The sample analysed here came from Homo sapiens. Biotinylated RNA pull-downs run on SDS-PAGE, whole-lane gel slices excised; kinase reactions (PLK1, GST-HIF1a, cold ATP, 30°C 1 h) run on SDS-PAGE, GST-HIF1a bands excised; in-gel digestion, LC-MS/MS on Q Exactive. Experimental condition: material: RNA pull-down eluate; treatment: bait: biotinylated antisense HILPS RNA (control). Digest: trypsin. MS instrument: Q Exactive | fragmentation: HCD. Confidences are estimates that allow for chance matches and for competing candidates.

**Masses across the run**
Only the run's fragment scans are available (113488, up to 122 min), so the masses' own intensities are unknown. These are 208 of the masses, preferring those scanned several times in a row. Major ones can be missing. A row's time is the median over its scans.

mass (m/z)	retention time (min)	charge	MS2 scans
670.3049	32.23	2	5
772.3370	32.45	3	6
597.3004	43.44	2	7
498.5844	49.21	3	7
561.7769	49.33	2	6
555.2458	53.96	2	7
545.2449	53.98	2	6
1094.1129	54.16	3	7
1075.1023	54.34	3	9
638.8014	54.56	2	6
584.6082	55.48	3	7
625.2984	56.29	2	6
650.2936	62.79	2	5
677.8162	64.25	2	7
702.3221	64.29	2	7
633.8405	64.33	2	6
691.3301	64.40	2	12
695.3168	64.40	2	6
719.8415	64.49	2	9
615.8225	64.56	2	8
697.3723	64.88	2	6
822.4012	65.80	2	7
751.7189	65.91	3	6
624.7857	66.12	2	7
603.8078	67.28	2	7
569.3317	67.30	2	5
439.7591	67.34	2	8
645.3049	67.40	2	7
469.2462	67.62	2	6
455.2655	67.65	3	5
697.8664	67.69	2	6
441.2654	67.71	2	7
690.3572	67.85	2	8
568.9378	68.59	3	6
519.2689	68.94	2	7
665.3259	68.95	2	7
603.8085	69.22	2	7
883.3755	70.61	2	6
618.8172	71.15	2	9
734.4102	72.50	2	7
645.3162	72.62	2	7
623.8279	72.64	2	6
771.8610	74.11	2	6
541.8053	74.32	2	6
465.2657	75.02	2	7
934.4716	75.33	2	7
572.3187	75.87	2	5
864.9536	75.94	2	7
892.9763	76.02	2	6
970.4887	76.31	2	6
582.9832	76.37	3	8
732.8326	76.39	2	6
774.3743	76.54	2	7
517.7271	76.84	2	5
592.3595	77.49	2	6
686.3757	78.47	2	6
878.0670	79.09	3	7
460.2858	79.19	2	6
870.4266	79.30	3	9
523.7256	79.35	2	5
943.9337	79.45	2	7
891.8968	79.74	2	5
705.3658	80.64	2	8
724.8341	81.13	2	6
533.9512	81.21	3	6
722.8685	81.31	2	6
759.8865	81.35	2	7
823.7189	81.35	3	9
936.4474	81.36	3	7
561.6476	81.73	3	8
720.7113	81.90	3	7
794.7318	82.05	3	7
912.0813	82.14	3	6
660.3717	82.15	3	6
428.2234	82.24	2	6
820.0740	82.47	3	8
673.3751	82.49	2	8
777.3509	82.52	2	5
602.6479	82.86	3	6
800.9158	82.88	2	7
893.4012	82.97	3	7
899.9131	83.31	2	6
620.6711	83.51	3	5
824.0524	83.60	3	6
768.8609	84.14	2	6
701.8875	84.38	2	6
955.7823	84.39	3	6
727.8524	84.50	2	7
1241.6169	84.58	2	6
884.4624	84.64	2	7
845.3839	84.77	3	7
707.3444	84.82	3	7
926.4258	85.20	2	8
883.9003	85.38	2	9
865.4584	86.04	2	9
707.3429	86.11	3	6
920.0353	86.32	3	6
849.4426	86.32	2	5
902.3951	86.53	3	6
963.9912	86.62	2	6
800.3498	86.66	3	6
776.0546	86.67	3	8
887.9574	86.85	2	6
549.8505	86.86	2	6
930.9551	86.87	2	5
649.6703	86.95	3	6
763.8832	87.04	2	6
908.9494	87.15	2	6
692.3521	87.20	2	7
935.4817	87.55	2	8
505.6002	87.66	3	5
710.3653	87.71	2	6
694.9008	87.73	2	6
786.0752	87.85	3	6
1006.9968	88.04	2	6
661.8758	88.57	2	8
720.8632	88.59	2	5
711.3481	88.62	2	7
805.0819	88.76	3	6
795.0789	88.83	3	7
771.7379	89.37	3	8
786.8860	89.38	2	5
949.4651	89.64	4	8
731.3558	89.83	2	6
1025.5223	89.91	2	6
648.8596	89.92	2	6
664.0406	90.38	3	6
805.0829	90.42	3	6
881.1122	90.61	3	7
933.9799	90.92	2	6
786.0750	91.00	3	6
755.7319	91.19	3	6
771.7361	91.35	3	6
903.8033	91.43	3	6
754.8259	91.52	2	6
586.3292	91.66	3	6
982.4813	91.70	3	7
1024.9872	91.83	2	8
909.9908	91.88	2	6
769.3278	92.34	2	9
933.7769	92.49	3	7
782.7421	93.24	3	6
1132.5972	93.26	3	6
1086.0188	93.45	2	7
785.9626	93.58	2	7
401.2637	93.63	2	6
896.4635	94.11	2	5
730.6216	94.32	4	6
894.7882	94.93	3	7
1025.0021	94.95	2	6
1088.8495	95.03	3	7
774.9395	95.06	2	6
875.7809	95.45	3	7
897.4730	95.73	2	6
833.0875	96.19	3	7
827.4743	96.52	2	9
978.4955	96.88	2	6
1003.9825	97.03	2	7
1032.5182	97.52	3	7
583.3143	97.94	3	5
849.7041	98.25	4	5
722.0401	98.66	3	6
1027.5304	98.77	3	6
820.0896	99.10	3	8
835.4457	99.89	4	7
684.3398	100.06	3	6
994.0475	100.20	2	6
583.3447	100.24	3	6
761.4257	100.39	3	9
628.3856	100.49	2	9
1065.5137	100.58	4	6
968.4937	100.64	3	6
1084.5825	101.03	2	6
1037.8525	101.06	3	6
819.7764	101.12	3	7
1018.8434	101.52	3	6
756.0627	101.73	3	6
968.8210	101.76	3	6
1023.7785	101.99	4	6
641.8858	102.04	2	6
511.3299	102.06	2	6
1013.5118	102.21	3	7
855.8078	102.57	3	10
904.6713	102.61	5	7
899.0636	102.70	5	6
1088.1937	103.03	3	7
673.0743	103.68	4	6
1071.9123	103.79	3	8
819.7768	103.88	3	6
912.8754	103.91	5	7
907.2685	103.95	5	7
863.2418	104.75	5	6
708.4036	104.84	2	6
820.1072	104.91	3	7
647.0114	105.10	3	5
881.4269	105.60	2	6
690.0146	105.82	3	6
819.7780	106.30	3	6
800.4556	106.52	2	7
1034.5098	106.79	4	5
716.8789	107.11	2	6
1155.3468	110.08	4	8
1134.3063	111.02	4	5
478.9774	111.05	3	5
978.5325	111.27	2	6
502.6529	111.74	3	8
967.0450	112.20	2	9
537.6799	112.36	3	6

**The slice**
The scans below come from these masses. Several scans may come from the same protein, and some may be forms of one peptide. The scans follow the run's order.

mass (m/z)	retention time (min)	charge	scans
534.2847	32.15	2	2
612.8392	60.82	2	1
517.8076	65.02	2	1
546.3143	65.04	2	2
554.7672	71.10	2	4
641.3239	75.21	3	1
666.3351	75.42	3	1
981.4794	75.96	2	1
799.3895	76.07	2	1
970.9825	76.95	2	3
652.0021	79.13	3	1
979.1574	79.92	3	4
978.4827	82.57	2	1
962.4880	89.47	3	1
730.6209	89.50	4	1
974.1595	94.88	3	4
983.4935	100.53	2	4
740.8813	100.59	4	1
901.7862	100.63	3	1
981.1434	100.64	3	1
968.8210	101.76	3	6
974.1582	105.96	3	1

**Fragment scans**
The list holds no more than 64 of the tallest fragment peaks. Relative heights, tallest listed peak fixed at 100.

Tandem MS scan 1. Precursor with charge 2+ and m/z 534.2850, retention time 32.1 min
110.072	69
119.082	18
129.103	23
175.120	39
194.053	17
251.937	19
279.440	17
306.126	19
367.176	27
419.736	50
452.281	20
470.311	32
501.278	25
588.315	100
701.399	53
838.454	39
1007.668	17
Peak identities:
mz,ion
175.12,y1 +R
501.28,y4 +PTQ
588.32,y5 +S
701.40,y6 +I
838.45,y7 +H
419.74,y7^2
367.18,b3 +TQH
110.07,imm. H
Assignment: TQHISPTQR
Match confidence: very high

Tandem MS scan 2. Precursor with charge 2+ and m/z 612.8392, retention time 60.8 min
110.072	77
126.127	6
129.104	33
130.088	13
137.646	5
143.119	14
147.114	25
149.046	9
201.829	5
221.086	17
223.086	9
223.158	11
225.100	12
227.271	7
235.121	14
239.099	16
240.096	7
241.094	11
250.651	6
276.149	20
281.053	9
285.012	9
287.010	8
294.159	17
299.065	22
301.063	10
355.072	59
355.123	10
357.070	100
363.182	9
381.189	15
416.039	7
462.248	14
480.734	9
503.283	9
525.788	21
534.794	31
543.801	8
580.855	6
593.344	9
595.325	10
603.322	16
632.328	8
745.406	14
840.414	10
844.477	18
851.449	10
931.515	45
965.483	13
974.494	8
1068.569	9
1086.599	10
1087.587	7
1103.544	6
Peak identities:
mz,ion
147.11,y1 +K
503.28,y4 +ENI
632.33,y5 +E
745.41,y6 +I
844.48,y7 +V
931.52,y8 +S
1068.57,y9 +H
534.79,y9^2
294.16,b3 +GVH
381.19,b4 +S
593.34,b6 +VI
965.48,b9 +EEN
130.09,y1-NH3
525.79,y9-H2O^2
276.15,b3-H2O
363.18,b4-H2O
462.25,b5-H2O
129.10,a2
225.10,internal HS
110.07,imm. H
Assignment: GVHSVIEENIK
Match confidence: very high

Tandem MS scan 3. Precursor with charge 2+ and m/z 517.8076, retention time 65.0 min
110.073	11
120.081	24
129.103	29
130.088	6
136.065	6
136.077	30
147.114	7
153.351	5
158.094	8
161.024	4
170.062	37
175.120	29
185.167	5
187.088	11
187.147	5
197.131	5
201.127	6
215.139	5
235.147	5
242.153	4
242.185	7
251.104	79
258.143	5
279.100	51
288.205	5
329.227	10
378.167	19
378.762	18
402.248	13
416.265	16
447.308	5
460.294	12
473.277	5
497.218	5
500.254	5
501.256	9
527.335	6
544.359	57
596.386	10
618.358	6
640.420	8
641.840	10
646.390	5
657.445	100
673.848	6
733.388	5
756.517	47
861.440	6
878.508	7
Peak identities:
mz,ion
175.12,y1 +R
288.21,y2 +I
416.27,y3 +Q
544.36,y4 +K
657.45,y5 +L
329.23,y5^2
756.52,y6 +V
378.76,y6^2
460.29,y7^2 +Y
279.10,b2 +DY
378.17,b3 +V
158.09,y1-NH3
527.34,y4-NH3
640.42,y5-NH3
251.10,a2
242.15,internal QI
136.08,imm. Y
Assignment: DYVLKQIR
Match confidence: very high

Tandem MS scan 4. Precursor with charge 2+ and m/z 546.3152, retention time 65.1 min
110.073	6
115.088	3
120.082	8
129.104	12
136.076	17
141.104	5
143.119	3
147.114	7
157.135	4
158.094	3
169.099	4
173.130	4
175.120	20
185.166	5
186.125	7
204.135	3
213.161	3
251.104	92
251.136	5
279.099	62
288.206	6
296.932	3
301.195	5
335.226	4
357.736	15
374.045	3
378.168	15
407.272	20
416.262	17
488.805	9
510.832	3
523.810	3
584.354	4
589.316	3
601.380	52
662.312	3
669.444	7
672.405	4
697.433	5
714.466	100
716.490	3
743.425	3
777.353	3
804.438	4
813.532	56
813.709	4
Against scan 3, the neutral mass is about 57.02 Da heavier. Shared peaks include that scan's b2, b3, y1, y2 and y3. Shifted by that mass, divided by the ion's charge: scan 3's y4 to 601.38, y5 to 714.47, y5^2 to 357.74, y6 to 813.53, y6^2 to 407.27.
Peak identities:
mz,ion
175.12,y1 +R
288.21,y2 +I
416.26,y3 +Q
601.38,y4 +K[Carbamidomethyl]
301.20,y4^2
714.47,y5 +L
357.74,y5^2
813.53,y6 +V
407.27,y6^2
488.81,y7^2 +Y
279.10,b2 +DY
378.17,b3 +V
804.44,b6 +LK[Carbamidomethyl]Q
158.09,y1-NH3
584.35,y4-NH3
697.43,y5-NH3
251.10,a2
185.17,internal VL-CO
213.16,internal VL
136.08,imm. Y
Assignment: DYVLK[Carbamidomethyl]QIR
Match confidence: high

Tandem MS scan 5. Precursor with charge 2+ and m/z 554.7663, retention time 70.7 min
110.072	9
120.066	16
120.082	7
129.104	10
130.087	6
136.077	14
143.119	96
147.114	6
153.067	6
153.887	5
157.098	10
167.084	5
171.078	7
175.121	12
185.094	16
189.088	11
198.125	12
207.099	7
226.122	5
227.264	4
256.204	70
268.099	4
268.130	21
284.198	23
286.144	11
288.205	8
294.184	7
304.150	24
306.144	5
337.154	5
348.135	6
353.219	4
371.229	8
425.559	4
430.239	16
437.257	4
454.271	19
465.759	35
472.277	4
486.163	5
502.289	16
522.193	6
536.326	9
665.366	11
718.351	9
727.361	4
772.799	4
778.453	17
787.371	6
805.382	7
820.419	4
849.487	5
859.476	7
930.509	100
Peak identities:
mz,ion
120.07,y1 +T
207.10,y2 +S
304.15,y3 +P
284.20,b2 +[Carbamidomethyl]-IL
371.23,b3 +S
472.28,b4 +T
718.35,b6 +MD
805.38,b7 +S
189.09,y2-H2O
286.14,y3-H2O
353.22,b3-H2O
454.27,b4-H2O
787.37,b7-H2O
143.12,a1
256.20,a2
157.10,internal SP-CO
167.08,internal SP-H2O
185.09,internal SP
Assignment: [Carbamidomethyl]-ILSTMDSPST
Match confidence: moderate

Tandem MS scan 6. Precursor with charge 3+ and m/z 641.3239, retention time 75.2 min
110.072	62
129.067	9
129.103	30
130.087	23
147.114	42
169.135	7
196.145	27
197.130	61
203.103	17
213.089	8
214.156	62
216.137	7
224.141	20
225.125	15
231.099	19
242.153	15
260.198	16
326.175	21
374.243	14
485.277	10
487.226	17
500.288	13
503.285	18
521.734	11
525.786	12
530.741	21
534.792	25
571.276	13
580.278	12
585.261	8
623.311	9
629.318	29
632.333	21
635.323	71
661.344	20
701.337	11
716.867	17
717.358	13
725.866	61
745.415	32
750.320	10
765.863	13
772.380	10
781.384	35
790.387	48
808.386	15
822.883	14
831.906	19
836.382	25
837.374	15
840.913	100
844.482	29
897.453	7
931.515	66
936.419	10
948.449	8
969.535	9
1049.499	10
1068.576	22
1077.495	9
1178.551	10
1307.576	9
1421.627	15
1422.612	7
Compared with scan 2, this peptide measures about 697.29 Da heavier. Recurring here: that scan's y1, y4, y5, y6, y7, y8, y9 and y9^2.
Peak identities:
mz,ion
147.11,y1 +K
260.20,y2 +I
374.24,y3 +N
503.29,y4 +E
632.33,y5 +E
745.42,y6 +I
844.48,y7 +V
931.52,y8 +S
1068.58,y9 +H
534.79,y9^2
661.34,y12^2 +D[Dehydrated]GV
725.87,y13^2 +E
790.39,y14^2 +E
840.91,y15^2 +T
897.45,y16^2 +L
242.15,b2 +QL
129.10,y1-H2O
130.09,y1-NH3
485.28,y4-H2O
525.79,y9-H2O^2
716.87,y13-H2O^2
717.36,y13-NH3^2
781.38,y14-H2O^2
831.91,y15-H2O^2
224.14,b2-H2O
225.13,b2-NH3
326.18,b3-NH3
836.38,b8-H2O
837.37,b8-NH3
487.23,b9-H2O^2
530.74,b10-H2O^2
580.28,b11-H2O^2
701.34,b13-H2O^2
765.86,b14-H2O^2
822.88,b15-H2O^2
214.16,a2
635.32,p-H2O^3
203.10,internal TE-CO
213.09,internal TE-H2O
231.10,internal TE
110.07,imm. H
Assignment: QLTEED[Dehydrated]GVHSVIEENIK
Match confidence: high

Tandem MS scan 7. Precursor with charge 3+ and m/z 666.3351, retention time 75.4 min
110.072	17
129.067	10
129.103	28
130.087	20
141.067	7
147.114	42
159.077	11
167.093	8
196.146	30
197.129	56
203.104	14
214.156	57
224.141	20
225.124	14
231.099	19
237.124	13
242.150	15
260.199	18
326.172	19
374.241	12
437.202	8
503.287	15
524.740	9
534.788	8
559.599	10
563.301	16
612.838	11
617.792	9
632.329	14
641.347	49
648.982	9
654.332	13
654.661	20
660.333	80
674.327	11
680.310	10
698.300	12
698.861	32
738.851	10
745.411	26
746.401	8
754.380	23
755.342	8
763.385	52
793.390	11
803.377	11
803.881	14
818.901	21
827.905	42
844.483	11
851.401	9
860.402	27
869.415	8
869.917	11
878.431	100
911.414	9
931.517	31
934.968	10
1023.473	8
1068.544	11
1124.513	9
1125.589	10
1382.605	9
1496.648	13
Compared with scan 6, the neutral mass is about 75.03 Da heavier. The peaks in common include that scan's y1, y2, y3, y4, y5, y6, y7 and y8. Moved by the same mass, divided by the ion's charge: that scan's y12^2 to 698.86, y13^2 to 763.39, y14^2 to 827.91, y15^2 to 878.43, y16^2 to 934.97.
Peak identities:
mz,ion
147.11,y1 +K
260.20,y2 +I
374.24,y3 +N
503.29,y4 +E
632.33,y5 +E
745.41,y6 +I
844.48,y7 +V
931.52,y8 +S
1125.59,y9 +H[Carbamidomethyl]
563.30,y9^2
612.84,y10^2 +V
641.35,y11^2 +G
698.86,y12^2 +D
763.39,y13^2 +E
827.91,y14^2 +E
878.43,y15^2 +T
934.97,y16^2 +L
242.15,b2 +QL
869.42,b15^2
129.10,y1-H2O
130.09,y1-NH3
754.38,y13-H2O^2
818.90,y14-H2O^2
869.92,y15-NH3^2
224.14,b2-H2O
225.12,b2-NH3
326.17,b3-NH3
698.30,b6-H2O
524.74,b9-H2O^2
617.79,b11-H2O^2
674.33,b12-H2O^2
738.85,b13-H2O^2
803.38,b14-H2O^2
803.88,b14-NH3^2
860.40,b15-H2O^2
214.16,a2
660.33,p-H2O^3
203.10,internal TE-CO
231.10,internal TE
110.07,imm. H
Assignment: QLTEEDGVH[Carbamidomethyl]SVIEENIK
Match confidence: high

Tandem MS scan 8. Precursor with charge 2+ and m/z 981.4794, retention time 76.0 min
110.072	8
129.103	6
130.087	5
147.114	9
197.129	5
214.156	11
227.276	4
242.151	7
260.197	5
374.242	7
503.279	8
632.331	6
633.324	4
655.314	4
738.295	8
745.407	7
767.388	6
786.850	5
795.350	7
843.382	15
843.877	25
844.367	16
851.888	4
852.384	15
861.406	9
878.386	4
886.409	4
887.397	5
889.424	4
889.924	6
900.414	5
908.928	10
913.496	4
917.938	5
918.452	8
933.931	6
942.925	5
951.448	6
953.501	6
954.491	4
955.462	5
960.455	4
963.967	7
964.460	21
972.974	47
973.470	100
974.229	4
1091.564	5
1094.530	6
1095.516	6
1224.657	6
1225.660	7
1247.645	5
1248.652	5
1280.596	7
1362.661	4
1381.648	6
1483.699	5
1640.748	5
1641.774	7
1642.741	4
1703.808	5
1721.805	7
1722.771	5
Relative to scan 7, this peptide measures about 35.04 Da lighter. Recurring here: scan 7's b2, y1, y2, y3, y4, y5 and y6. Shifted by that mass, divided by the ion's charge: scan 7's b15^2 to 851.89.
Peak identities:
mz,ion
147.11,y1 +K
260.20,y2 +I
374.24,y3 +N
503.28,y4 +E
632.33,y5 +E
745.41,y6 +I
1224.66,y11
242.15,b2 +QL
738.30,b6
851.89,b15^2
129.10,y1-H2O
130.09,y1-NH3
913.50,y8-H2O
852.38,y15-NH3^2
908.93,y16-NH3^2
843.38,b15-NH3^2
214.16,a2
972.97,p-NH3^2
110.07,imm. H
843.88,b15-NH3^2+i
973.47,p-NH3^2+i
1225.66,y11+i
Assignment: QLTEEDGVHSVIEENIK plus a sodium ion in place of a proton (+21.982 Da), site not determined
Match confidence: high

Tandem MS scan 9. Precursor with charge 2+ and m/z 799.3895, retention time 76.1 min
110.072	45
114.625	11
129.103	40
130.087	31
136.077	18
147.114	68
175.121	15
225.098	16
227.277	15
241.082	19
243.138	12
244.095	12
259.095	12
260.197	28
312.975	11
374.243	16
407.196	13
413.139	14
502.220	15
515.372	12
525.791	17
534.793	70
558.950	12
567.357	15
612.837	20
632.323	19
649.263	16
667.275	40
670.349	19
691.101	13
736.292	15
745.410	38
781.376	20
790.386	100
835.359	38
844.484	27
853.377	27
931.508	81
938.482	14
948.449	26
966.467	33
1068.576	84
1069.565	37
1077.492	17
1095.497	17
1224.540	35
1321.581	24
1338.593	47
Relative to scan 2, this peptide measures about 373.10 Da heavier. Shared peaks include scan 2's y1, y5, y6, y7, y8, y9 and y9^2. Shifted by that mass: scan 2's b3 to 667.28 (b6 here), b6 to 966.47 (b9 here), b9 to 1338.59 (b12 here).
Peak identities:
mz,ion
147.11,y1 +K
260.20,y2 +I
374.24,y3 +N
632.32,y5 +EE
745.41,y6 +I
844.48,y7 +V
931.51,y8 +S
1068.58,y9 +H
534.79,y9^2
612.84,y11^2 +GV
670.35,y12^2 +D
259.10,b2 +EE
667.28,b6
853.38,b8 +SV
966.47,b9 +I
1095.50,b10 +E
1224.54,b11 +E
1338.59,b12 +N
129.10,y1-H2O
130.09,y1-NH3
525.79,y9-H2O^2
241.08,b2-H2O
413.14,b4-H2O
649.26,b6-H2O
736.29,b7-H2O
835.36,b8-H2O
948.45,b9-H2O
1077.49,b10-H2O
1321.58,b12-NH3
790.39,p-H2O^2
225.10,internal HS
243.14,internal IE
244.10,internal EN
110.07,imm. H
Assignment: EEDGVHSVIEENIK
Match confidence: very high

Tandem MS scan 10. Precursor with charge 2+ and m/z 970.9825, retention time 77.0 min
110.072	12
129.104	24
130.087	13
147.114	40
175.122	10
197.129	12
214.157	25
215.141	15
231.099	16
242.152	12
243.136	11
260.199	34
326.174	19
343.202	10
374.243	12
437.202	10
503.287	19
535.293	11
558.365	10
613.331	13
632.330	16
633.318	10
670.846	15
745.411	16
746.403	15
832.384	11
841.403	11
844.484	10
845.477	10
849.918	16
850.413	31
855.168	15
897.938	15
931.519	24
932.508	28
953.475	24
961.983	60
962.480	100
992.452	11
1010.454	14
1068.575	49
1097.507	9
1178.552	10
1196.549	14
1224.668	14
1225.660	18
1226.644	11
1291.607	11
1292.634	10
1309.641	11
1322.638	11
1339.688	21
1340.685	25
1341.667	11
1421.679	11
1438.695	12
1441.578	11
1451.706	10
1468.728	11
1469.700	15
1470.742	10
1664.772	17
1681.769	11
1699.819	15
Peak identities:
mz,ion
147.11,y1 +K
260.20,y2 +I
374.24,y3 +N
503.29,y4 +E
632.33,y5 +E
745.41,y6 +I
844.48,y7 +V
931.52,y8 +S
1068.58,y9 +H
1224.67,y11 +GV
1339.69,y12 +D
1468.73,y13 +E
849.92,y15^2 +TE
243.14,b2 +Q[Deamidated]L
1010.45,b9
1196.55,b11 +SV
1309.64,b12 +I
1438.70,b13 +E
1681.77,b15 +EN
897.94,b16^2 +I
129.10,y1-H2O
130.09,y1-NH3
1451.71,y13-NH3
841.40,y15-NH3^2
326.17,b3-H2O
1178.55,b11-H2O
832.38,b15-H2O^2
215.14,a2
961.98,p-H2O^2
962.48,p-NH3^2
231.10,internal TE
110.07,imm. H
850.41,y15^2+i
1340.69,y12+i
Assignment: Q[Deamidated]LTEEDGVHSVIEENIK
Match confidence: very low

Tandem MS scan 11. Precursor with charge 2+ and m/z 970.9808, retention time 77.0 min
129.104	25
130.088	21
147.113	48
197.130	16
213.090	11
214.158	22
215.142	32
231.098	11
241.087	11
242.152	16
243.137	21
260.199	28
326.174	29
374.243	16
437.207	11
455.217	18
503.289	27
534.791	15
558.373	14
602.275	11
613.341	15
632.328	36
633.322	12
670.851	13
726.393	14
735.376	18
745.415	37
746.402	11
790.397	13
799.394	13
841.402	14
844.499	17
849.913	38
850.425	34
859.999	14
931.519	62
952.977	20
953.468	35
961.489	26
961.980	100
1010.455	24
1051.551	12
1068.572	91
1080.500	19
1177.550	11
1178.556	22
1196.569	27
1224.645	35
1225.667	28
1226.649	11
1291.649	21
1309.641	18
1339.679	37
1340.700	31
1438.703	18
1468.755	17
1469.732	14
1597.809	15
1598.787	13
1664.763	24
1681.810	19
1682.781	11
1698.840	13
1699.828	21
Relative to scan 7, the neutral mass is about 56.04 Da lighter. Shared peaks include scan 7's y1, y2, y3, y4, y5, y6, y7 and y8.
Peak identities:
mz,ion
147.11,y1 +K
260.20,y2 +I
374.24,y3 +N
503.29,y4 +E
632.33,y5 +E
745.42,y6 +I
844.50,y7 +V
931.52,y8 +S
1068.57,y9 +H
534.79,y9^2
1224.65,y11 +GV
1339.68,y12 +D
1468.76,y13 +E
1597.81,y14 +E
799.39,y14^2
1698.84,y15 +T
849.91,y15^2
243.14,b2 +Q[Deamidated]L
602.28,b5 +TEE
1010.46,b9
1196.57,b11 +SV
1309.64,b12 +I
1438.70,b13 +E
129.10,y1-H2O
130.09,y1-NH3
1051.55,y9-NH3
790.40,y14-H2O^2
1681.81,y15-NH3
841.40,y15-NH3^2
326.17,b3-H2O
455.22,b4-H2O
1178.56,b11-H2O
1291.65,b12-H2O
1664.76,b15-NH3
215.14,a2
961.98,p-H2O^2
213.09,internal TE-H2O
231.10,internal TE
Assignment: Q[Deamidated]LTEEDGVHSVIEENIK
Match confidence: very high

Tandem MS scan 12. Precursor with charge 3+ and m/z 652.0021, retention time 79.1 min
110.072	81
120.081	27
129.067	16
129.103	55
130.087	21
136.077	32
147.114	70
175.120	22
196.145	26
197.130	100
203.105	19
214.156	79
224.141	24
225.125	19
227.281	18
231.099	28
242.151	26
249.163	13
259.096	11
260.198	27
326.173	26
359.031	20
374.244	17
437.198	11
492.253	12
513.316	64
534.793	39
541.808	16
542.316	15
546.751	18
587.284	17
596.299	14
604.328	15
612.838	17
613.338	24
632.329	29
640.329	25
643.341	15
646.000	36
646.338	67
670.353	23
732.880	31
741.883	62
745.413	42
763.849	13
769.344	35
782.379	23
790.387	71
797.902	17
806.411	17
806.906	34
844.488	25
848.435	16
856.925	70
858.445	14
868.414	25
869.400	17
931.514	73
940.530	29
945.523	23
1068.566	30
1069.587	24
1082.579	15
Against scan 7, the neutral mass is about 43.00 Da lighter. The peaks in common include scan 7's b2, y1, y2, y3, y5, y6, y7 and y8. Moved by the same mass, divided by the ion's charge: that scan's y13^2 to 741.88, y14^2 to 806.41, y15^2 to 856.93.
Peak identities:
mz,ion
147.11,y1 +K
260.20,y2 +I
374.24,y3 +N
632.33,y5 +EE
745.41,y6 +I
844.49,y7 +V
931.51,y8 +S
1068.57,y9 +H
534.79,y9^2
612.84,y11^2 +GV
670.35,y12^2 +D
741.88,y13^2 +E[Methyl]
806.41,y14^2 +E
856.93,y15^2 +T
242.15,b2 +QL
129.10,y1-H2O
130.09,y1-NH3
604.33,y11-NH3^2
732.88,y13-H2O^2
224.14,b2-H2O
225.13,b2-NH3
326.17,b3-NH3
769.34,b7-H2O
868.41,b8-H2O
869.40,b8-NH3
546.75,b10-H2O^2
596.30,b11-H2O^2
782.38,b14-NH3^2
214.16,a2
646.00,p-H2O^3
203.11,internal TE-CO
231.10,internal TE
259.10,internal E[Methyl]D
110.07,imm. H
613.34,y11^2+i
646.34,p-H2O^3+i
Assignment: QLTEE[Methyl]DGVHSVIEENIK
Match confidence: moderate
Lower-ranked matches: QLTE[Methyl]EDGVHSVIEENIK - very low

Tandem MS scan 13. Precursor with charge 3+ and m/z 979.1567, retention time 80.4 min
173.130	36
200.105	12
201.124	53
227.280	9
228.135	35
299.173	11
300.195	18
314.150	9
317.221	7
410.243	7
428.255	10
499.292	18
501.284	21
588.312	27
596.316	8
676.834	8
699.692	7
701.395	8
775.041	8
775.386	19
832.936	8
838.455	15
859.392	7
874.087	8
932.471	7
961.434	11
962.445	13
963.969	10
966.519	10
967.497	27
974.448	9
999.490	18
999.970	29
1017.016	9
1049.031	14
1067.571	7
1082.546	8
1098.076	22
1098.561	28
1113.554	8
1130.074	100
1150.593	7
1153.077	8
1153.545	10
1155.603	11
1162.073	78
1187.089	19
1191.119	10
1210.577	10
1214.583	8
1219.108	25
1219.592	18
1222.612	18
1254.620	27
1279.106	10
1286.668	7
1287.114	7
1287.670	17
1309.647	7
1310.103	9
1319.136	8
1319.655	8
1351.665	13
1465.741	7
Compared with scan 1, the neutral mass is about 1867.89 Da heavier. The peaks in common include that scan's y4, y5, y6 and y7.
Peak identities:
mz,ion
501.28,y4
588.31,y5 +S
701.40,y6 +I
838.46,y7 +H
966.52,y8 +Q
1067.57,y9 +T
1351.67,y11 +HM[Oxidation]
832.94,y14^2 +SII
963.97,y16^2 +M[Oxidation]D
999.49,y17^2 +A
1049.03,y18^2 +V
1113.55,y19^2 +E
1162.07,y20^2 +P
1219.11,y21^2 +N
1254.62,y22^2 +A
201.12,b2 +SL
300.20,b3 +V
428.26,b4 +Q
499.29,b5 +A
1287.67,y11-CH4SO
1130.07,y20-CH4SO^2
1153.08,y20-H2O^2
1153.55,y20-NH3^2
1187.09,y21-CH4SO^2
1210.58,y21-NH3^2
1222.61,y22-CH4SO^2
1309.65,y23-H2O^2
410.24,b4-H2O
596.32,b6-NH3
173.13,a2
200.11,internal QA
228.14,internal VQ
299.17,internal VQA
314.15,internal QAN
Assignment: SLVQANPEVAM[Oxidation]DSIIHM[Oxidation]TQHISPTQR
Match confidence: very high

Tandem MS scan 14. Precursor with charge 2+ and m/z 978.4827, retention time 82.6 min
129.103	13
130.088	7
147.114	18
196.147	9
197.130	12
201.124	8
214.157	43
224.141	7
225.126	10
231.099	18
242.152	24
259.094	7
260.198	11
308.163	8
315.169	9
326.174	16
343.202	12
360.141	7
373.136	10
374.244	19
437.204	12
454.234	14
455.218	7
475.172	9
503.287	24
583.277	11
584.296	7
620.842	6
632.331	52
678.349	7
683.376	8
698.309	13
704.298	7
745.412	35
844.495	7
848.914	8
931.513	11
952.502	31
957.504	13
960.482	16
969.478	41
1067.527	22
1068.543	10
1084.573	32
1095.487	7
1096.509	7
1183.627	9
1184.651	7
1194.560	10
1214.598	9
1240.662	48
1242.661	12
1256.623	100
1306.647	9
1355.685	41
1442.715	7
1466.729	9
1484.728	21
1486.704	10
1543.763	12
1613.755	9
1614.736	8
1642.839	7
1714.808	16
Against scan 7, the neutral mass is about 41.03 Da lighter. Recurring here: scan 7's y1, y2, y3, y4, y5, y6, y7 and y8. Shifted by that mass, divided by the ion's charge: scan 7's y9 to 1084.57, y11^2 to 620.84, y12^2 to 678.35.
Peak identities:
mz,ion
147.11,y1 +K
260.20,y2 +I
374.24,y3 +N
503.29,y4 +E
632.33,y5 +E
745.41,y6 +I
844.50,y7 +V
931.51,y8 +S
1084.57,y9 +H[Oxidation]
1183.63,y10 +V
1240.66,y11 +G
620.84,y11^2
1355.69,y12 +D
678.35,y12^2
1484.73,y13 +E
1613.76,y14 +E
1714.81,y15 +T
242.15,b2 +QL
343.20,b3 +T
129.10,y1-H2O
130.09,y1-NH3
1067.53,y9-NH3
1466.73,y13-H2O
848.91,y15-H2O^2
224.14,b2-H2O
225.13,b2-NH3
326.17,b3-NH3
454.23,b4-H2O
455.22,b4-NH3
583.28,b5-H2O
698.31,b6-H2O
1095.49,b10-NH3
1306.65,b12-H2O
214.16,a2
969.48,p-H2O^2
231.10,internal TE
259.09,internal EE
360.14,internal TEE
373.14,internal EEN
475.17,internal TEED
Assignment: QLTEEDGVH[Oxidation]SVIEENIK
Match confidence: moderate

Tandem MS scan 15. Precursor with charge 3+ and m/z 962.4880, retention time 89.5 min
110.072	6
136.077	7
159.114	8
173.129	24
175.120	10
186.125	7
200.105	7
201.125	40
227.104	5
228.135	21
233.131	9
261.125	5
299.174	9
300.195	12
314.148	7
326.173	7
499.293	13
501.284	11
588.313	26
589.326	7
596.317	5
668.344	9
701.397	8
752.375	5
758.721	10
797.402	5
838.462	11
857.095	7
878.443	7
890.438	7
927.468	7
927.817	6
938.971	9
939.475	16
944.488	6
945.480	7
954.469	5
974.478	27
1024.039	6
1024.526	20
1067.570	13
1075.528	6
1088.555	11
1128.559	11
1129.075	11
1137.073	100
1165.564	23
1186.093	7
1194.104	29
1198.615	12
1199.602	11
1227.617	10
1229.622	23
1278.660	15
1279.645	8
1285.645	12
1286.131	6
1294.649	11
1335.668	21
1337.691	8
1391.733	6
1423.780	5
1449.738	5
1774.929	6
Compared with scan 13, this peptide measures about 50.01 Da lighter. Shared peaks include scan 13's b2, b3, b5, y4, y5, y6, y7 and y9. Moved by the same mass, divided by the ion's charge: that scan's y16^2 to 938.97, y17^2 to 974.48, y19^2 to 1088.56, y20^2 to 1137.07, y21^2 to 1194.10.
Peak identities:
mz,ion
175.12,y1 +R
501.28,y4 +PTQ
588.31,y5 +S
701.40,y6 +I
838.46,y7 +H
1067.57,y9 +TQ
1198.62,y10 +M
1335.67,y11 +H
668.34,y11^2
938.97,y16^2
974.48,y17^2 +A
1088.56,y19^2 +EV
1137.07,y20^2 +P
1194.10,y21^2 +N
1229.62,y22^2 +A
201.13,b2 +SL
300.20,b3 +V
499.29,b5 +QA
1128.56,y20-NH3^2
596.32,b6-NH3
173.13,a2
200.11,internal QA
227.10,internal PE
228.14,internal VQ
299.17,internal VQA
314.15,internal QAN
326.17,internal PEV
110.07,imm. H
939.48,y16^2+i
Assignment: SLVQANPEVAMD[Dehydrated]SIIHMTQHISPTQR
Match confidence: moderate
Lower-ranked matches: SLVQANPEVAMDS[Dehydrated]IIHMTQHISPTQR - very low

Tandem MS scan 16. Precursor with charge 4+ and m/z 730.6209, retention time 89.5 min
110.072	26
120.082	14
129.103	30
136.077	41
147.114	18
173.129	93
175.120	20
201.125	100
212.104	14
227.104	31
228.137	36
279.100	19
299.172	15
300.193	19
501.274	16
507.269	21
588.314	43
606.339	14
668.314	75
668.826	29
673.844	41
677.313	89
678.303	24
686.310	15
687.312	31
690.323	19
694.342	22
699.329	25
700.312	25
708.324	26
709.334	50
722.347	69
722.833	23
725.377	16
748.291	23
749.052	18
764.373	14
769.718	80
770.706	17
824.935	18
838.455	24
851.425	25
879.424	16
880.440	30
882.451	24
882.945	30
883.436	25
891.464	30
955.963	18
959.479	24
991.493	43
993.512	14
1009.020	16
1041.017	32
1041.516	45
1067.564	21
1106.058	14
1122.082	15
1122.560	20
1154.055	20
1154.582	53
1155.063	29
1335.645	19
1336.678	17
Relative to scan 13, this peptide measures about 15.99 Da lighter. Recurring here: scan 13's b2, b3, y4, y5, y7 and y9. Shifted by that mass, divided by the ion's charge: scan 13's y11 to 1335.65, y14^2 to 824.94, y16^2 to 955.96, y17^2 to 991.49, y18^2 to 1041.02.
Peak identities:
mz,ion
175.12,y1 +R
501.27,y4 +PTQ
588.31,y5 +S
838.46,y7 +HI
1067.56,y9 +TQ
1335.65,y11 +HM
824.94,y14^2 +SII
882.45,y15^2 +D
955.96,y16^2 +M[Oxidation]
991.49,y17^2 +A
1041.02,y18^2 +V
694.34,y18^3
1154.06,y20^2 +PE
769.72,y20^3
201.13,b2 +SL
300.19,b3 +V
1041.52,b19^2
1009.02,y18-CH4SO^2
173.13,a2
299.17,internal VQA
110.07,imm. H
882.95,y15^2+i
Assignment: SLVQANPEVAM[Oxidation]DSIIHMTQHISPTQR
Match confidence: very high

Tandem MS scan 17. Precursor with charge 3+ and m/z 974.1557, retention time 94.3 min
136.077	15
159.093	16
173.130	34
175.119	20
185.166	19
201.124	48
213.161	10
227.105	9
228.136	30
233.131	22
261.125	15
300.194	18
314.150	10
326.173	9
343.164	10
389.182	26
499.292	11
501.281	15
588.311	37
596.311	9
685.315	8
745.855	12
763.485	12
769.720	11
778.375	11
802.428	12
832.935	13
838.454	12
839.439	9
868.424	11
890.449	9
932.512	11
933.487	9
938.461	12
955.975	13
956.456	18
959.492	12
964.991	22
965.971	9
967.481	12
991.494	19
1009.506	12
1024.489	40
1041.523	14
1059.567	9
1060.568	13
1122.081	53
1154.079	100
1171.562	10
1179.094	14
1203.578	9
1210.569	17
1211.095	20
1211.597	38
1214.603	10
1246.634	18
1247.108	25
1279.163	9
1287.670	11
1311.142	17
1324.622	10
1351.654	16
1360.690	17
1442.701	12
Against scan 16, this peptide measures about 0.99 Da heavier. Recurring here: scan 16's b3, y1, y4, y5, y7, y16^2, y17^2 and y20^2.
Peak identities:
mz,ion
175.12,y1 +R
501.28,y4 +PTQ
588.31,y5 +S
838.45,y7 +HI
1214.60,y10 +M[Oxidation]TQ
1351.65,y11 +H
832.94,y14^2 +SII
890.45,y15^2 +D
955.98,y16^2 +M
991.49,y17^2 +A
1154.08,y20^2 +PEV
1211.60,y21^2 +N[Deamidated]
1247.11,y22^2 +A
1311.14,y23^2 +Q
1360.69,y24^2 +V
201.12,b2 +SL
300.19,b3 +V
499.29,b5 +QA
1210.57,b22^2
1287.67,y11-CH4SO
959.49,y17-CH4SO^2
1122.08,y20-CH4SO^2
596.31,b6-H2O
173.13,a2
185.17,internal LV-CO
213.16,internal LV
227.11,internal PE
228.14,internal VQ
326.17,internal PEV
Assignment: SLVQAN[Deamidated]PEVAMDSIIHM[Oxidation]TQHISPTQR
Match confidence: moderate
Lower-ranked matches: SLVQANPEVAMDSIIHM[Oxidation]TQHISPTQR selected as M+1 - very low

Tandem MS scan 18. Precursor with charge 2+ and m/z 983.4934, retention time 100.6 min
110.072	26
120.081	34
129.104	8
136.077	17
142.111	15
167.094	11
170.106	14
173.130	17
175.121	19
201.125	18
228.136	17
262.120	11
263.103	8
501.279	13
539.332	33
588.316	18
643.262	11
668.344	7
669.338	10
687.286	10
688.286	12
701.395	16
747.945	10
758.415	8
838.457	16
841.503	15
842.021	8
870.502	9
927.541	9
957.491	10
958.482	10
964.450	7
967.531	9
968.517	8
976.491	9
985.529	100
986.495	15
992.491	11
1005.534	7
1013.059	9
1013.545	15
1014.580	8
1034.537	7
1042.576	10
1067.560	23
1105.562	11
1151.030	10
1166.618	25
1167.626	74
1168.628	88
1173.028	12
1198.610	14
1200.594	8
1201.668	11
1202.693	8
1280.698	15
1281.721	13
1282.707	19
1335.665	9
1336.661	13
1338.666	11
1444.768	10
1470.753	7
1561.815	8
Compared with scan 1, this peptide measures about 898.42 Da heavier. Shared peaks include scan 1's y1, y4, y5, y6 and y7.
Peak identities:
mz,ion
175.12,y1 +R
501.28,y4 +PTQ
588.32,y5 +S
701.40,y6 +I
838.46,y7 +H
1067.56,y9 +TQ
1198.61,y10 +M
1335.67,y11 +H
668.34,y11^2
1561.82,y13 +II
110.07,imm. H
1336.66,y11+i
Assignment: AMDSIIHMTQHISPTQR
Match confidence: very high

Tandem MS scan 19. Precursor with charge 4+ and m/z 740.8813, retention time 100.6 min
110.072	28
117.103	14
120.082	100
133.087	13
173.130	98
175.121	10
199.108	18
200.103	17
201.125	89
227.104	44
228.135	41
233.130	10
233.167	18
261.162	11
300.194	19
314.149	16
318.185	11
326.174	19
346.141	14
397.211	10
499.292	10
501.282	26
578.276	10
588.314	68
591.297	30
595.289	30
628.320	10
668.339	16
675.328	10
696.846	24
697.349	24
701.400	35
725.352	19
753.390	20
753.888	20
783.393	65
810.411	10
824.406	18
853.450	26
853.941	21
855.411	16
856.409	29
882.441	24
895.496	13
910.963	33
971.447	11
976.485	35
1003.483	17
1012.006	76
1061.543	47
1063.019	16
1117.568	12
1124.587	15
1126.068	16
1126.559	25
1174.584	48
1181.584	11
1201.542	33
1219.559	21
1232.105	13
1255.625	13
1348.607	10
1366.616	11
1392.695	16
Against scan 13, the neutral mass is about 25.05 Da heavier. Shared peaks include scan 13's b2, b3, b5, y4, y5 and y6. Shifted by that mass, divided by the ion's charge: that scan's y16^2 to 976.49, y17^2 to 1012.01, y18^2 to 1061.54, y19^2 to 1126.07, y20^2 to 1174.58.
Peak identities:
mz,ion
175.12,y1 +R
501.28,y4 +PTQ
588.31,y5 +S
701.40,y6 +I
1124.59,y9 +TQH[Carbamidomethyl]
1255.63,y10 +M
628.32,y10^2
1392.70,y11 +H
696.85,y11^2
753.39,y12^2 +I
853.45,y14^2 +SI
910.96,y15^2 +D
976.49,y16^2 +M
1012.01,y17^2 +A
1061.54,y18^2 +V
1126.07,y19^2 +E
1174.58,y20^2 +P
783.39,y20^3
201.13,b2 +SL
300.19,b3 +V
499.29,b5 +QA
1003.48,y17-NH3^2
173.13,a2
199.11,internal PT
200.10,internal QA
227.10,internal PE
228.14,internal VQ
314.15,internal QAN
326.17,internal PEV
397.21,internal PEVA
110.07,imm. H
697.35,y11^2+i
753.89,y12^2+i
Assignment: SLVQANPEVAMDSIIHMTQH[Carbamidomethyl]ISPTQR
Match confidence: moderate

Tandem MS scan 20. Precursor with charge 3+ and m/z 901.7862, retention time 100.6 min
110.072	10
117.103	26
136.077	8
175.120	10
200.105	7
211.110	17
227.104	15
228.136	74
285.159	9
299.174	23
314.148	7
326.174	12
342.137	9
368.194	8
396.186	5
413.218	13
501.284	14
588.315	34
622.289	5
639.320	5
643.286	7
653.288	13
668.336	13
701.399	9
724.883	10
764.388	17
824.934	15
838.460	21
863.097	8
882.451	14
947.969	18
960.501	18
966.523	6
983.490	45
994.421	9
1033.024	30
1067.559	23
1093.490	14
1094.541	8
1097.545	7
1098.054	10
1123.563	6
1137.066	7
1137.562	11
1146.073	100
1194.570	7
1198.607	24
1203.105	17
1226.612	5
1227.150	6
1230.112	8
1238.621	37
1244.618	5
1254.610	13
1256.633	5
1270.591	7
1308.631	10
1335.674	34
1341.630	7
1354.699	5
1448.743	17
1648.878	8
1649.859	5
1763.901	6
Against scan 18, the neutral mass is about 737.36 Da heavier. Recurring here: that scan's y4, y5, y6, y7, y9, y10, y11 and y11^2.
Peak identities:
mz,ion
175.12,y1 +R
501.28,y4 +PTQ
588.32,y5 +S
701.40,y6 +I
838.46,y7 +H
966.52,y8 +Q
1067.56,y9 +T
1198.61,y10 +M
1335.67,y11 +H
668.34,y11^2
1448.74,y12 +I
724.88,y12^2
1648.88,y14 +SI
824.93,y14^2
1763.90,y15 +D
882.45,y15^2
947.97,y16^2 +M
983.49,y17^2 +A
1033.02,y18^2 +V
1097.55,y19^2 +E
1146.07,y20^2 +P
1203.11,y21^2 +N
1238.62,y22^2 +A
228.14,b2 +VQ
299.17,b3 +A
413.22,b4 +N
639.32,b6 +PE
1137.07,y20-H2O^2
1137.56,y20-NH3^2
1194.57,y21-NH3^2
1230.11,y22-NH3^2
211.11,b2-NH3
396.19,b4-NH3
622.29,b6-NH3
200.11,internal QA
227.10,internal PE
314.15,internal QAN
326.17,internal PEV
110.07,imm. H
1098.05,y19^2+i
Assignment: VQANPEVAMDSIIHMTQHISPTQR
Match confidence: very high

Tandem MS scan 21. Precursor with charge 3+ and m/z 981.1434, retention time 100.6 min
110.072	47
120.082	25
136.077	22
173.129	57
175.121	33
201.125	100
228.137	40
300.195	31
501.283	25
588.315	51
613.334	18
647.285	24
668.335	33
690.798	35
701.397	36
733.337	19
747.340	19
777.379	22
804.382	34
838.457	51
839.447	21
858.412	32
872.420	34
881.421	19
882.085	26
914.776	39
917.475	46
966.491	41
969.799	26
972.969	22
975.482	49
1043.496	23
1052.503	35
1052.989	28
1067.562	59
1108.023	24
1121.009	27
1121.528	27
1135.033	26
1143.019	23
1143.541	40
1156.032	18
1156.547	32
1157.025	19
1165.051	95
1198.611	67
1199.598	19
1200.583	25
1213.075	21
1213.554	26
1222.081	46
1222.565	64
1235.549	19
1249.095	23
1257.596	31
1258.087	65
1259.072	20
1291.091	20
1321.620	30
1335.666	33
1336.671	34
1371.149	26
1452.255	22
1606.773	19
Compared with scan 13, this peptide measures about 5.96 Da heavier. Shared peaks include scan 13's b2, b3, y4, y5, y6, y7 and y9. Shifted by that mass, divided by the ion's charge: scan 13's y20^2 to 1165.05, y21^2 to 1222.08, y22^2 to 1257.60.
Peak identities:
mz,ion
175.12,y1 +R
501.28,y4 +PTQ
588.32,y5 +S
701.40,y6 +I
838.46,y7 +H
1067.56,y9 +TQ
1198.61,y10 +M
1335.67,y11 +H
668.34,y11^2
1165.05,y20^2
1222.08,y21^2 +N
1257.60,y22^2 +A
1321.62,y23^2 +Q
881.42,y23^3
1371.15,y24^2 +V
201.13,b2 +SL
300.20,b3 +V
613.33,b6 +QAN
1606.77,b15
872.42,b16^2 +H
1052.50,b19^2 +MTQ
1121.01,b20^2 +H
1108.02,y19-NH3^2
1156.03,y20-H2O^2
1156.55,y20-NH3^2
1213.08,y21-H2O^2
1213.55,y21-NH3^2
1249.10,y22-NH3^2
1043.50,b19-H2O^2
173.13,a2
975.48,p-NH3^3
228.14,internal VQ
110.07,imm. H
1258.09,y22^2+i
1336.67,y11+i
Assignment: SLVQANPEVAMDSIIHMTQHISPTQR with a potassium ion in place of a proton (+37.956 Da); the site is not settled
Match confidence: high

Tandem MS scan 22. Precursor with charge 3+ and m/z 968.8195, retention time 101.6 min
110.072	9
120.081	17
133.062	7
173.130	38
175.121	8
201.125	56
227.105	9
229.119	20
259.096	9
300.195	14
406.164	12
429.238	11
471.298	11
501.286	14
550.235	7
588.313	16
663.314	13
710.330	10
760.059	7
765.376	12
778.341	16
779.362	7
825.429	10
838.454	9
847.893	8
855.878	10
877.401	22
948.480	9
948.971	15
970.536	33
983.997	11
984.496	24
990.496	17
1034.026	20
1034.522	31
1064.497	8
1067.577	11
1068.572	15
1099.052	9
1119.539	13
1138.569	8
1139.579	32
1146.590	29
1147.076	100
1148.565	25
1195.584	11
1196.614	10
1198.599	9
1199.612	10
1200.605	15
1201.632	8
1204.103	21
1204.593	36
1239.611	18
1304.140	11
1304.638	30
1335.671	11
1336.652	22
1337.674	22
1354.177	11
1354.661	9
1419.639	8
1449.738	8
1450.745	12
Peak identities:
mz,ion
175.12,y1 +R
501.29,y4 +PTQ
588.31,y5 +S
838.45,y7 +HI
1336.65,y11
1449.74,y12 +I
825.43,y14^2 +SI
948.48,y16^2 +MD
984.00,y17^2 +A
201.13,b2 +SL
300.20,b3 +V
173.13,a2
429.24,internal DSII
110.07,imm. H
984.50,y17^2+i
1450.75,y12+i
Assignment: SLVQANPEVAMDSIIHMTQ[Deamidated]HISPTQR
Match confidence: low

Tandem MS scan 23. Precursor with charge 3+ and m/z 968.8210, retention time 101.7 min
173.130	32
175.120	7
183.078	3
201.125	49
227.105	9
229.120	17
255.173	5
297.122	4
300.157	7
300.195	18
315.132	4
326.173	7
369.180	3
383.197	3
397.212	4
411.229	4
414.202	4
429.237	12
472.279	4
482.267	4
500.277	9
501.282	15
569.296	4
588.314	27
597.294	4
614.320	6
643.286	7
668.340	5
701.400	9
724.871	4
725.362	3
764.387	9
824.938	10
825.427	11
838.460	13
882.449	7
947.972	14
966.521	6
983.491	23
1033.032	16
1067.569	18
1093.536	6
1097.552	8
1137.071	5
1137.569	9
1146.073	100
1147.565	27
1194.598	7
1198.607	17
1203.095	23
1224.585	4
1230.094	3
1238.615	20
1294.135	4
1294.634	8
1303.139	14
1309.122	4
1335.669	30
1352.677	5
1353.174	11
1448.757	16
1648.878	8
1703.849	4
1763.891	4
Relative to scan 16, the neutral mass is about 15.01 Da lighter. Shared peaks include scan 16's y1, y4, y5, y7, y9, y11, y14^2 and y15^2.
Peak identities:
mz,ion
175.12,y1 +R
501.28,y4 +PTQ
588.31,y5 +S
701.40,y6 +I
838.46,y7 +H
966.52,y8 +Q
1067.57,y9 +T
1198.61,y10 +M
1335.67,y11 +H
668.34,y11^2
1448.76,y12 +I
724.87,y12^2
1648.88,y14 +SI
824.94,y14^2
1763.89,y15 +D
882.45,y15^2
947.97,y16^2 +M
983.49,y17^2 +A
1033.03,y18^2 +V
1097.55,y19^2 +E
1146.07,y20^2 +P
1203.10,y21^2 +N
1238.62,y22^2 +A
1303.14,y23^2 +Q[Deamidated]
1352.68,y24^2 +V
201.13,b2 +SL
300.20,b3 +V
429.24,b4 +Q[Deamidated]
500.28,b5 +A
614.32,b6 +N
1137.07,y20-H2O^2
1137.57,y20-NH3^2
1194.60,y21-NH3^2
1230.09,y22-NH3^2
1294.14,y23-H2O^2
1294.63,y23-NH3^2
411.23,b4-H2O
482.27,b5-H2O
597.29,b6-NH3
1093.54,b20-H2O^2
173.13,a2
472.28,a5
227.11,internal PE
229.12,internal VQ[Deamidated]
300.16,internal VQ[Deamidated]A
315.13,internal Q[Deamidated]AN
326.17,internal PEV
397.21,internal PEVA
414.20,internal VQ[Deamidated]AN
1353.17,y24^2+i
Assignment: SLVQ[Deamidated]ANPEVAMDSIIHMTQHISPTQR
Match confidence: very high

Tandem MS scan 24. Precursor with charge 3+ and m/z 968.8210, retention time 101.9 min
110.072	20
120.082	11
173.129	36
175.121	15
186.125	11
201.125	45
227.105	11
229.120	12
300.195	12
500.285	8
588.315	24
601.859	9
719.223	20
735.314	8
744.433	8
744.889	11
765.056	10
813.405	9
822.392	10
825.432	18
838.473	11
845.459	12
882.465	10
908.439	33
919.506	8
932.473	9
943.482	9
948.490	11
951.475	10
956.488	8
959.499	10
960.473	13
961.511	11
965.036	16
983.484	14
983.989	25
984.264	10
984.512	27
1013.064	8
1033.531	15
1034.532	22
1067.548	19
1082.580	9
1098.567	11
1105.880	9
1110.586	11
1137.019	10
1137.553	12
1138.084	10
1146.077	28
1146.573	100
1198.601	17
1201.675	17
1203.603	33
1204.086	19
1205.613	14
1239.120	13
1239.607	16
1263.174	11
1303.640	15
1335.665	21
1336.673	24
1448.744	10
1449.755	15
Peak identities:
mz,ion
175.12,y1 +R
588.32,y5
838.47,y7 +HI
1336.67,y11
1449.76,y12 +I
825.43,y14^2 +SI
983.99,y17^2 +AMD
1033.53,y18^2 +V
1146.57,y20^2 +PE
1203.60,y21^2 +N
1239.12,y22^2 +A
201.13,b2 +SL
300.20,b3 +V
1137.55,y20-H2O^2
822.39,b8-NH3
960.47,b18-H2O^2
173.13,a2
110.07,imm. H
Assignment: SLVQANPEVAMDSIIHMTQ[Deamidated]HISPTQR
Match confidence: very low

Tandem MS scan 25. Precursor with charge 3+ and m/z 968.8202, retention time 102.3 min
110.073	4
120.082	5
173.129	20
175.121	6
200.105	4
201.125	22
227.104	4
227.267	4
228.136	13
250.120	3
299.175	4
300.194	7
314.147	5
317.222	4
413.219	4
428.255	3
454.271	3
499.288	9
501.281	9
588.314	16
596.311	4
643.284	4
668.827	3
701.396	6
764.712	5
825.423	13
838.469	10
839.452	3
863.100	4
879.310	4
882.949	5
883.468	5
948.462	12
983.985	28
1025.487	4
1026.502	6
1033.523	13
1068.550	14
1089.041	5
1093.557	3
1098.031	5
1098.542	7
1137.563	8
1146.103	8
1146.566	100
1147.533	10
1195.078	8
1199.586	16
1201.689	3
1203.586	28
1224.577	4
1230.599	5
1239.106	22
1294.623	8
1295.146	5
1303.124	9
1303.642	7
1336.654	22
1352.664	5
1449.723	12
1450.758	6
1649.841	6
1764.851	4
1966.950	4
The same precursor as scan 23. A modification may sit on another residue here, which would move the fragments between the two sites. Shared peaks include that scan's b3, y1, y4, y5, y6, y7, y23^2 and y24^2.
Peak identities:
mz,ion
175.12,y1 +R
501.28,y4 +PTQ
588.31,y5 +S
701.40,y6 +I
838.47,y7 +H
1068.55,y9 +TQ[Deamidated]
1199.59,y10 +M
1336.65,y11 +H
668.83,y11^2
1449.72,y12 +I
1649.84,y14 +SI
825.42,y14^2
1764.85,y15 +D
882.95,y15^2
948.46,y16^2 +M
1966.95,y17 +A
983.99,y17^2
1033.52,y18^2 +V
1098.03,y19^2 +E
1146.57,y20^2 +P
1203.59,y21^2 +N
1239.11,y22^2 +A
1303.12,y23^2 +Q
1352.66,y24^2 +V
201.13,b2 +SL
300.19,b3 +V
428.26,b4 +Q
499.29,b5 +A
1089.04,y19-H2O^2
1137.56,y20-H2O^2
1195.08,y21-NH3^2
1230.60,y22-NH3^2
1294.62,y23-NH3^2
596.31,b6-NH3
1025.49,b19-NH3^2
173.13,a2
200.11,internal QA
227.10,internal PE
228.14,internal VQ
299.18,internal VQA
314.15,internal QAN
413.22,internal VQAN
110.07,imm. H
1098.54,y19^2+i
Assignment: SLVQANPEVAMDSIIHMTQ[Deamidated]HISPTQR
Match confidence: high

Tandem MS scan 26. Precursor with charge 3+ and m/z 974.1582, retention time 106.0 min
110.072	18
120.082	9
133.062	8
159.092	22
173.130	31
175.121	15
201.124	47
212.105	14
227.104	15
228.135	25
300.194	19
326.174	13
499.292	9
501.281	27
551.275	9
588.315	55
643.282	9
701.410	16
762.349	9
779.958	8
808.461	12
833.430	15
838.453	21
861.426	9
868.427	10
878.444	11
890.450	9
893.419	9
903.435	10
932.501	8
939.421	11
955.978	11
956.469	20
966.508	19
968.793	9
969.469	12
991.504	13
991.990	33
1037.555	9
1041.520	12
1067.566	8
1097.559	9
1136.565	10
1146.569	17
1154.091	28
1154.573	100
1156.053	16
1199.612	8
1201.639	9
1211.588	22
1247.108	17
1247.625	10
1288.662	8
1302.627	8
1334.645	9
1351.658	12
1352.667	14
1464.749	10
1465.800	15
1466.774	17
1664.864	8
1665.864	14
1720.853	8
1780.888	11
Peak identities: nothing assigned
Assignment: no peptide assigned

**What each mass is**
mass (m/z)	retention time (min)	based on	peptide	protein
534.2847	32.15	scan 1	TQHISPTQR	ACACA
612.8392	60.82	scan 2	GVHSVIEENIK	ACACA
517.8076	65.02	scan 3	DYVLKQIR	ACACA
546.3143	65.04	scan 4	DYVLK[Carbamidomethyl]QIR	ACACA
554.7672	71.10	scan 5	[Carbamidomethyl]-ILSTMDSPST (uncertain)	ACACA, if the peptide is right
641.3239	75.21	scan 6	QLTEED[Dehydrated]GVHSVIEENIK	ACACA
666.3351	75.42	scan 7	QLTEEDGVH[Carbamidomethyl]SVIEENIK	ACACA
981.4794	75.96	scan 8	QLTEEDGVHSVIEENIK plus a sodium ion in place of a proton (+21.982 Da), site not determined	ACACA
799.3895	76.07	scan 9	EEDGVHSVIEENIK	ACACA
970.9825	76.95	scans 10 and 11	Q[Deamidated]LTEEDGVHSVIEENIK	ACACA
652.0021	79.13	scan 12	QLTEE[Methyl]DGVHSVIEENIK (site uncertain)	ACACA
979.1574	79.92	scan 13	SLVQANPEVAM[Oxidation]DSIIHM[Oxidation]TQHISPTQR	ACACA
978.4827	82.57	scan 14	QLTEEDGVH[Oxidation]SVIEENIK (uncertain)	ACACA, if the peptide is right
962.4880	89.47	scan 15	SLVQANPEVAMD[Dehydrated]SIIHMTQHISPTQR (site uncertain)	ACACA
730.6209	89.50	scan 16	SLVQANPEVAM[Oxidation]DSIIHMTQHISPTQR	ACACA
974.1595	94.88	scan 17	SLVQAN[Deamidated]PEVAMDSIIHM[Oxidation]TQHISPTQR (uncertain)	ACACA
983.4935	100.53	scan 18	AMDSIIHMTQHISPTQR	ACACA
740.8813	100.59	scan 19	SLVQANPEVAMDSIIHMTQH[Carbamidomethyl]ISPTQR (uncertain)	ACACA, if the peptide is right
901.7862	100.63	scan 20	VQANPEVAMDSIIHMTQHISPTQR	ACACA
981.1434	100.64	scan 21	SLVQANPEVAMDSIIHMTQHISPTQR and a potassium ion in place of a proton (+37.956 Da), position not fixed by the fragments	ACACA
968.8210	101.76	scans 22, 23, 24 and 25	SLVQ[Deamidated]ANPEVAMDSIIHMTQHISPTQR	ACACA
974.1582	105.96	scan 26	no label	-

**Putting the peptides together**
- Scans 1, 2, 3, 4, 6, 7, 8, 9, 11, 12, 13, 15, 16, 17, 18, 20, 21, 23 and 25: 8 peptides of Acetyl-CoA carboxylase 1 (ACACA, Q13085). These scans cover residues 2277-2293 and 2298-2331 of its 2346 residues. Scans 5, 10, 14, 19, 22 and 24 may belong here too.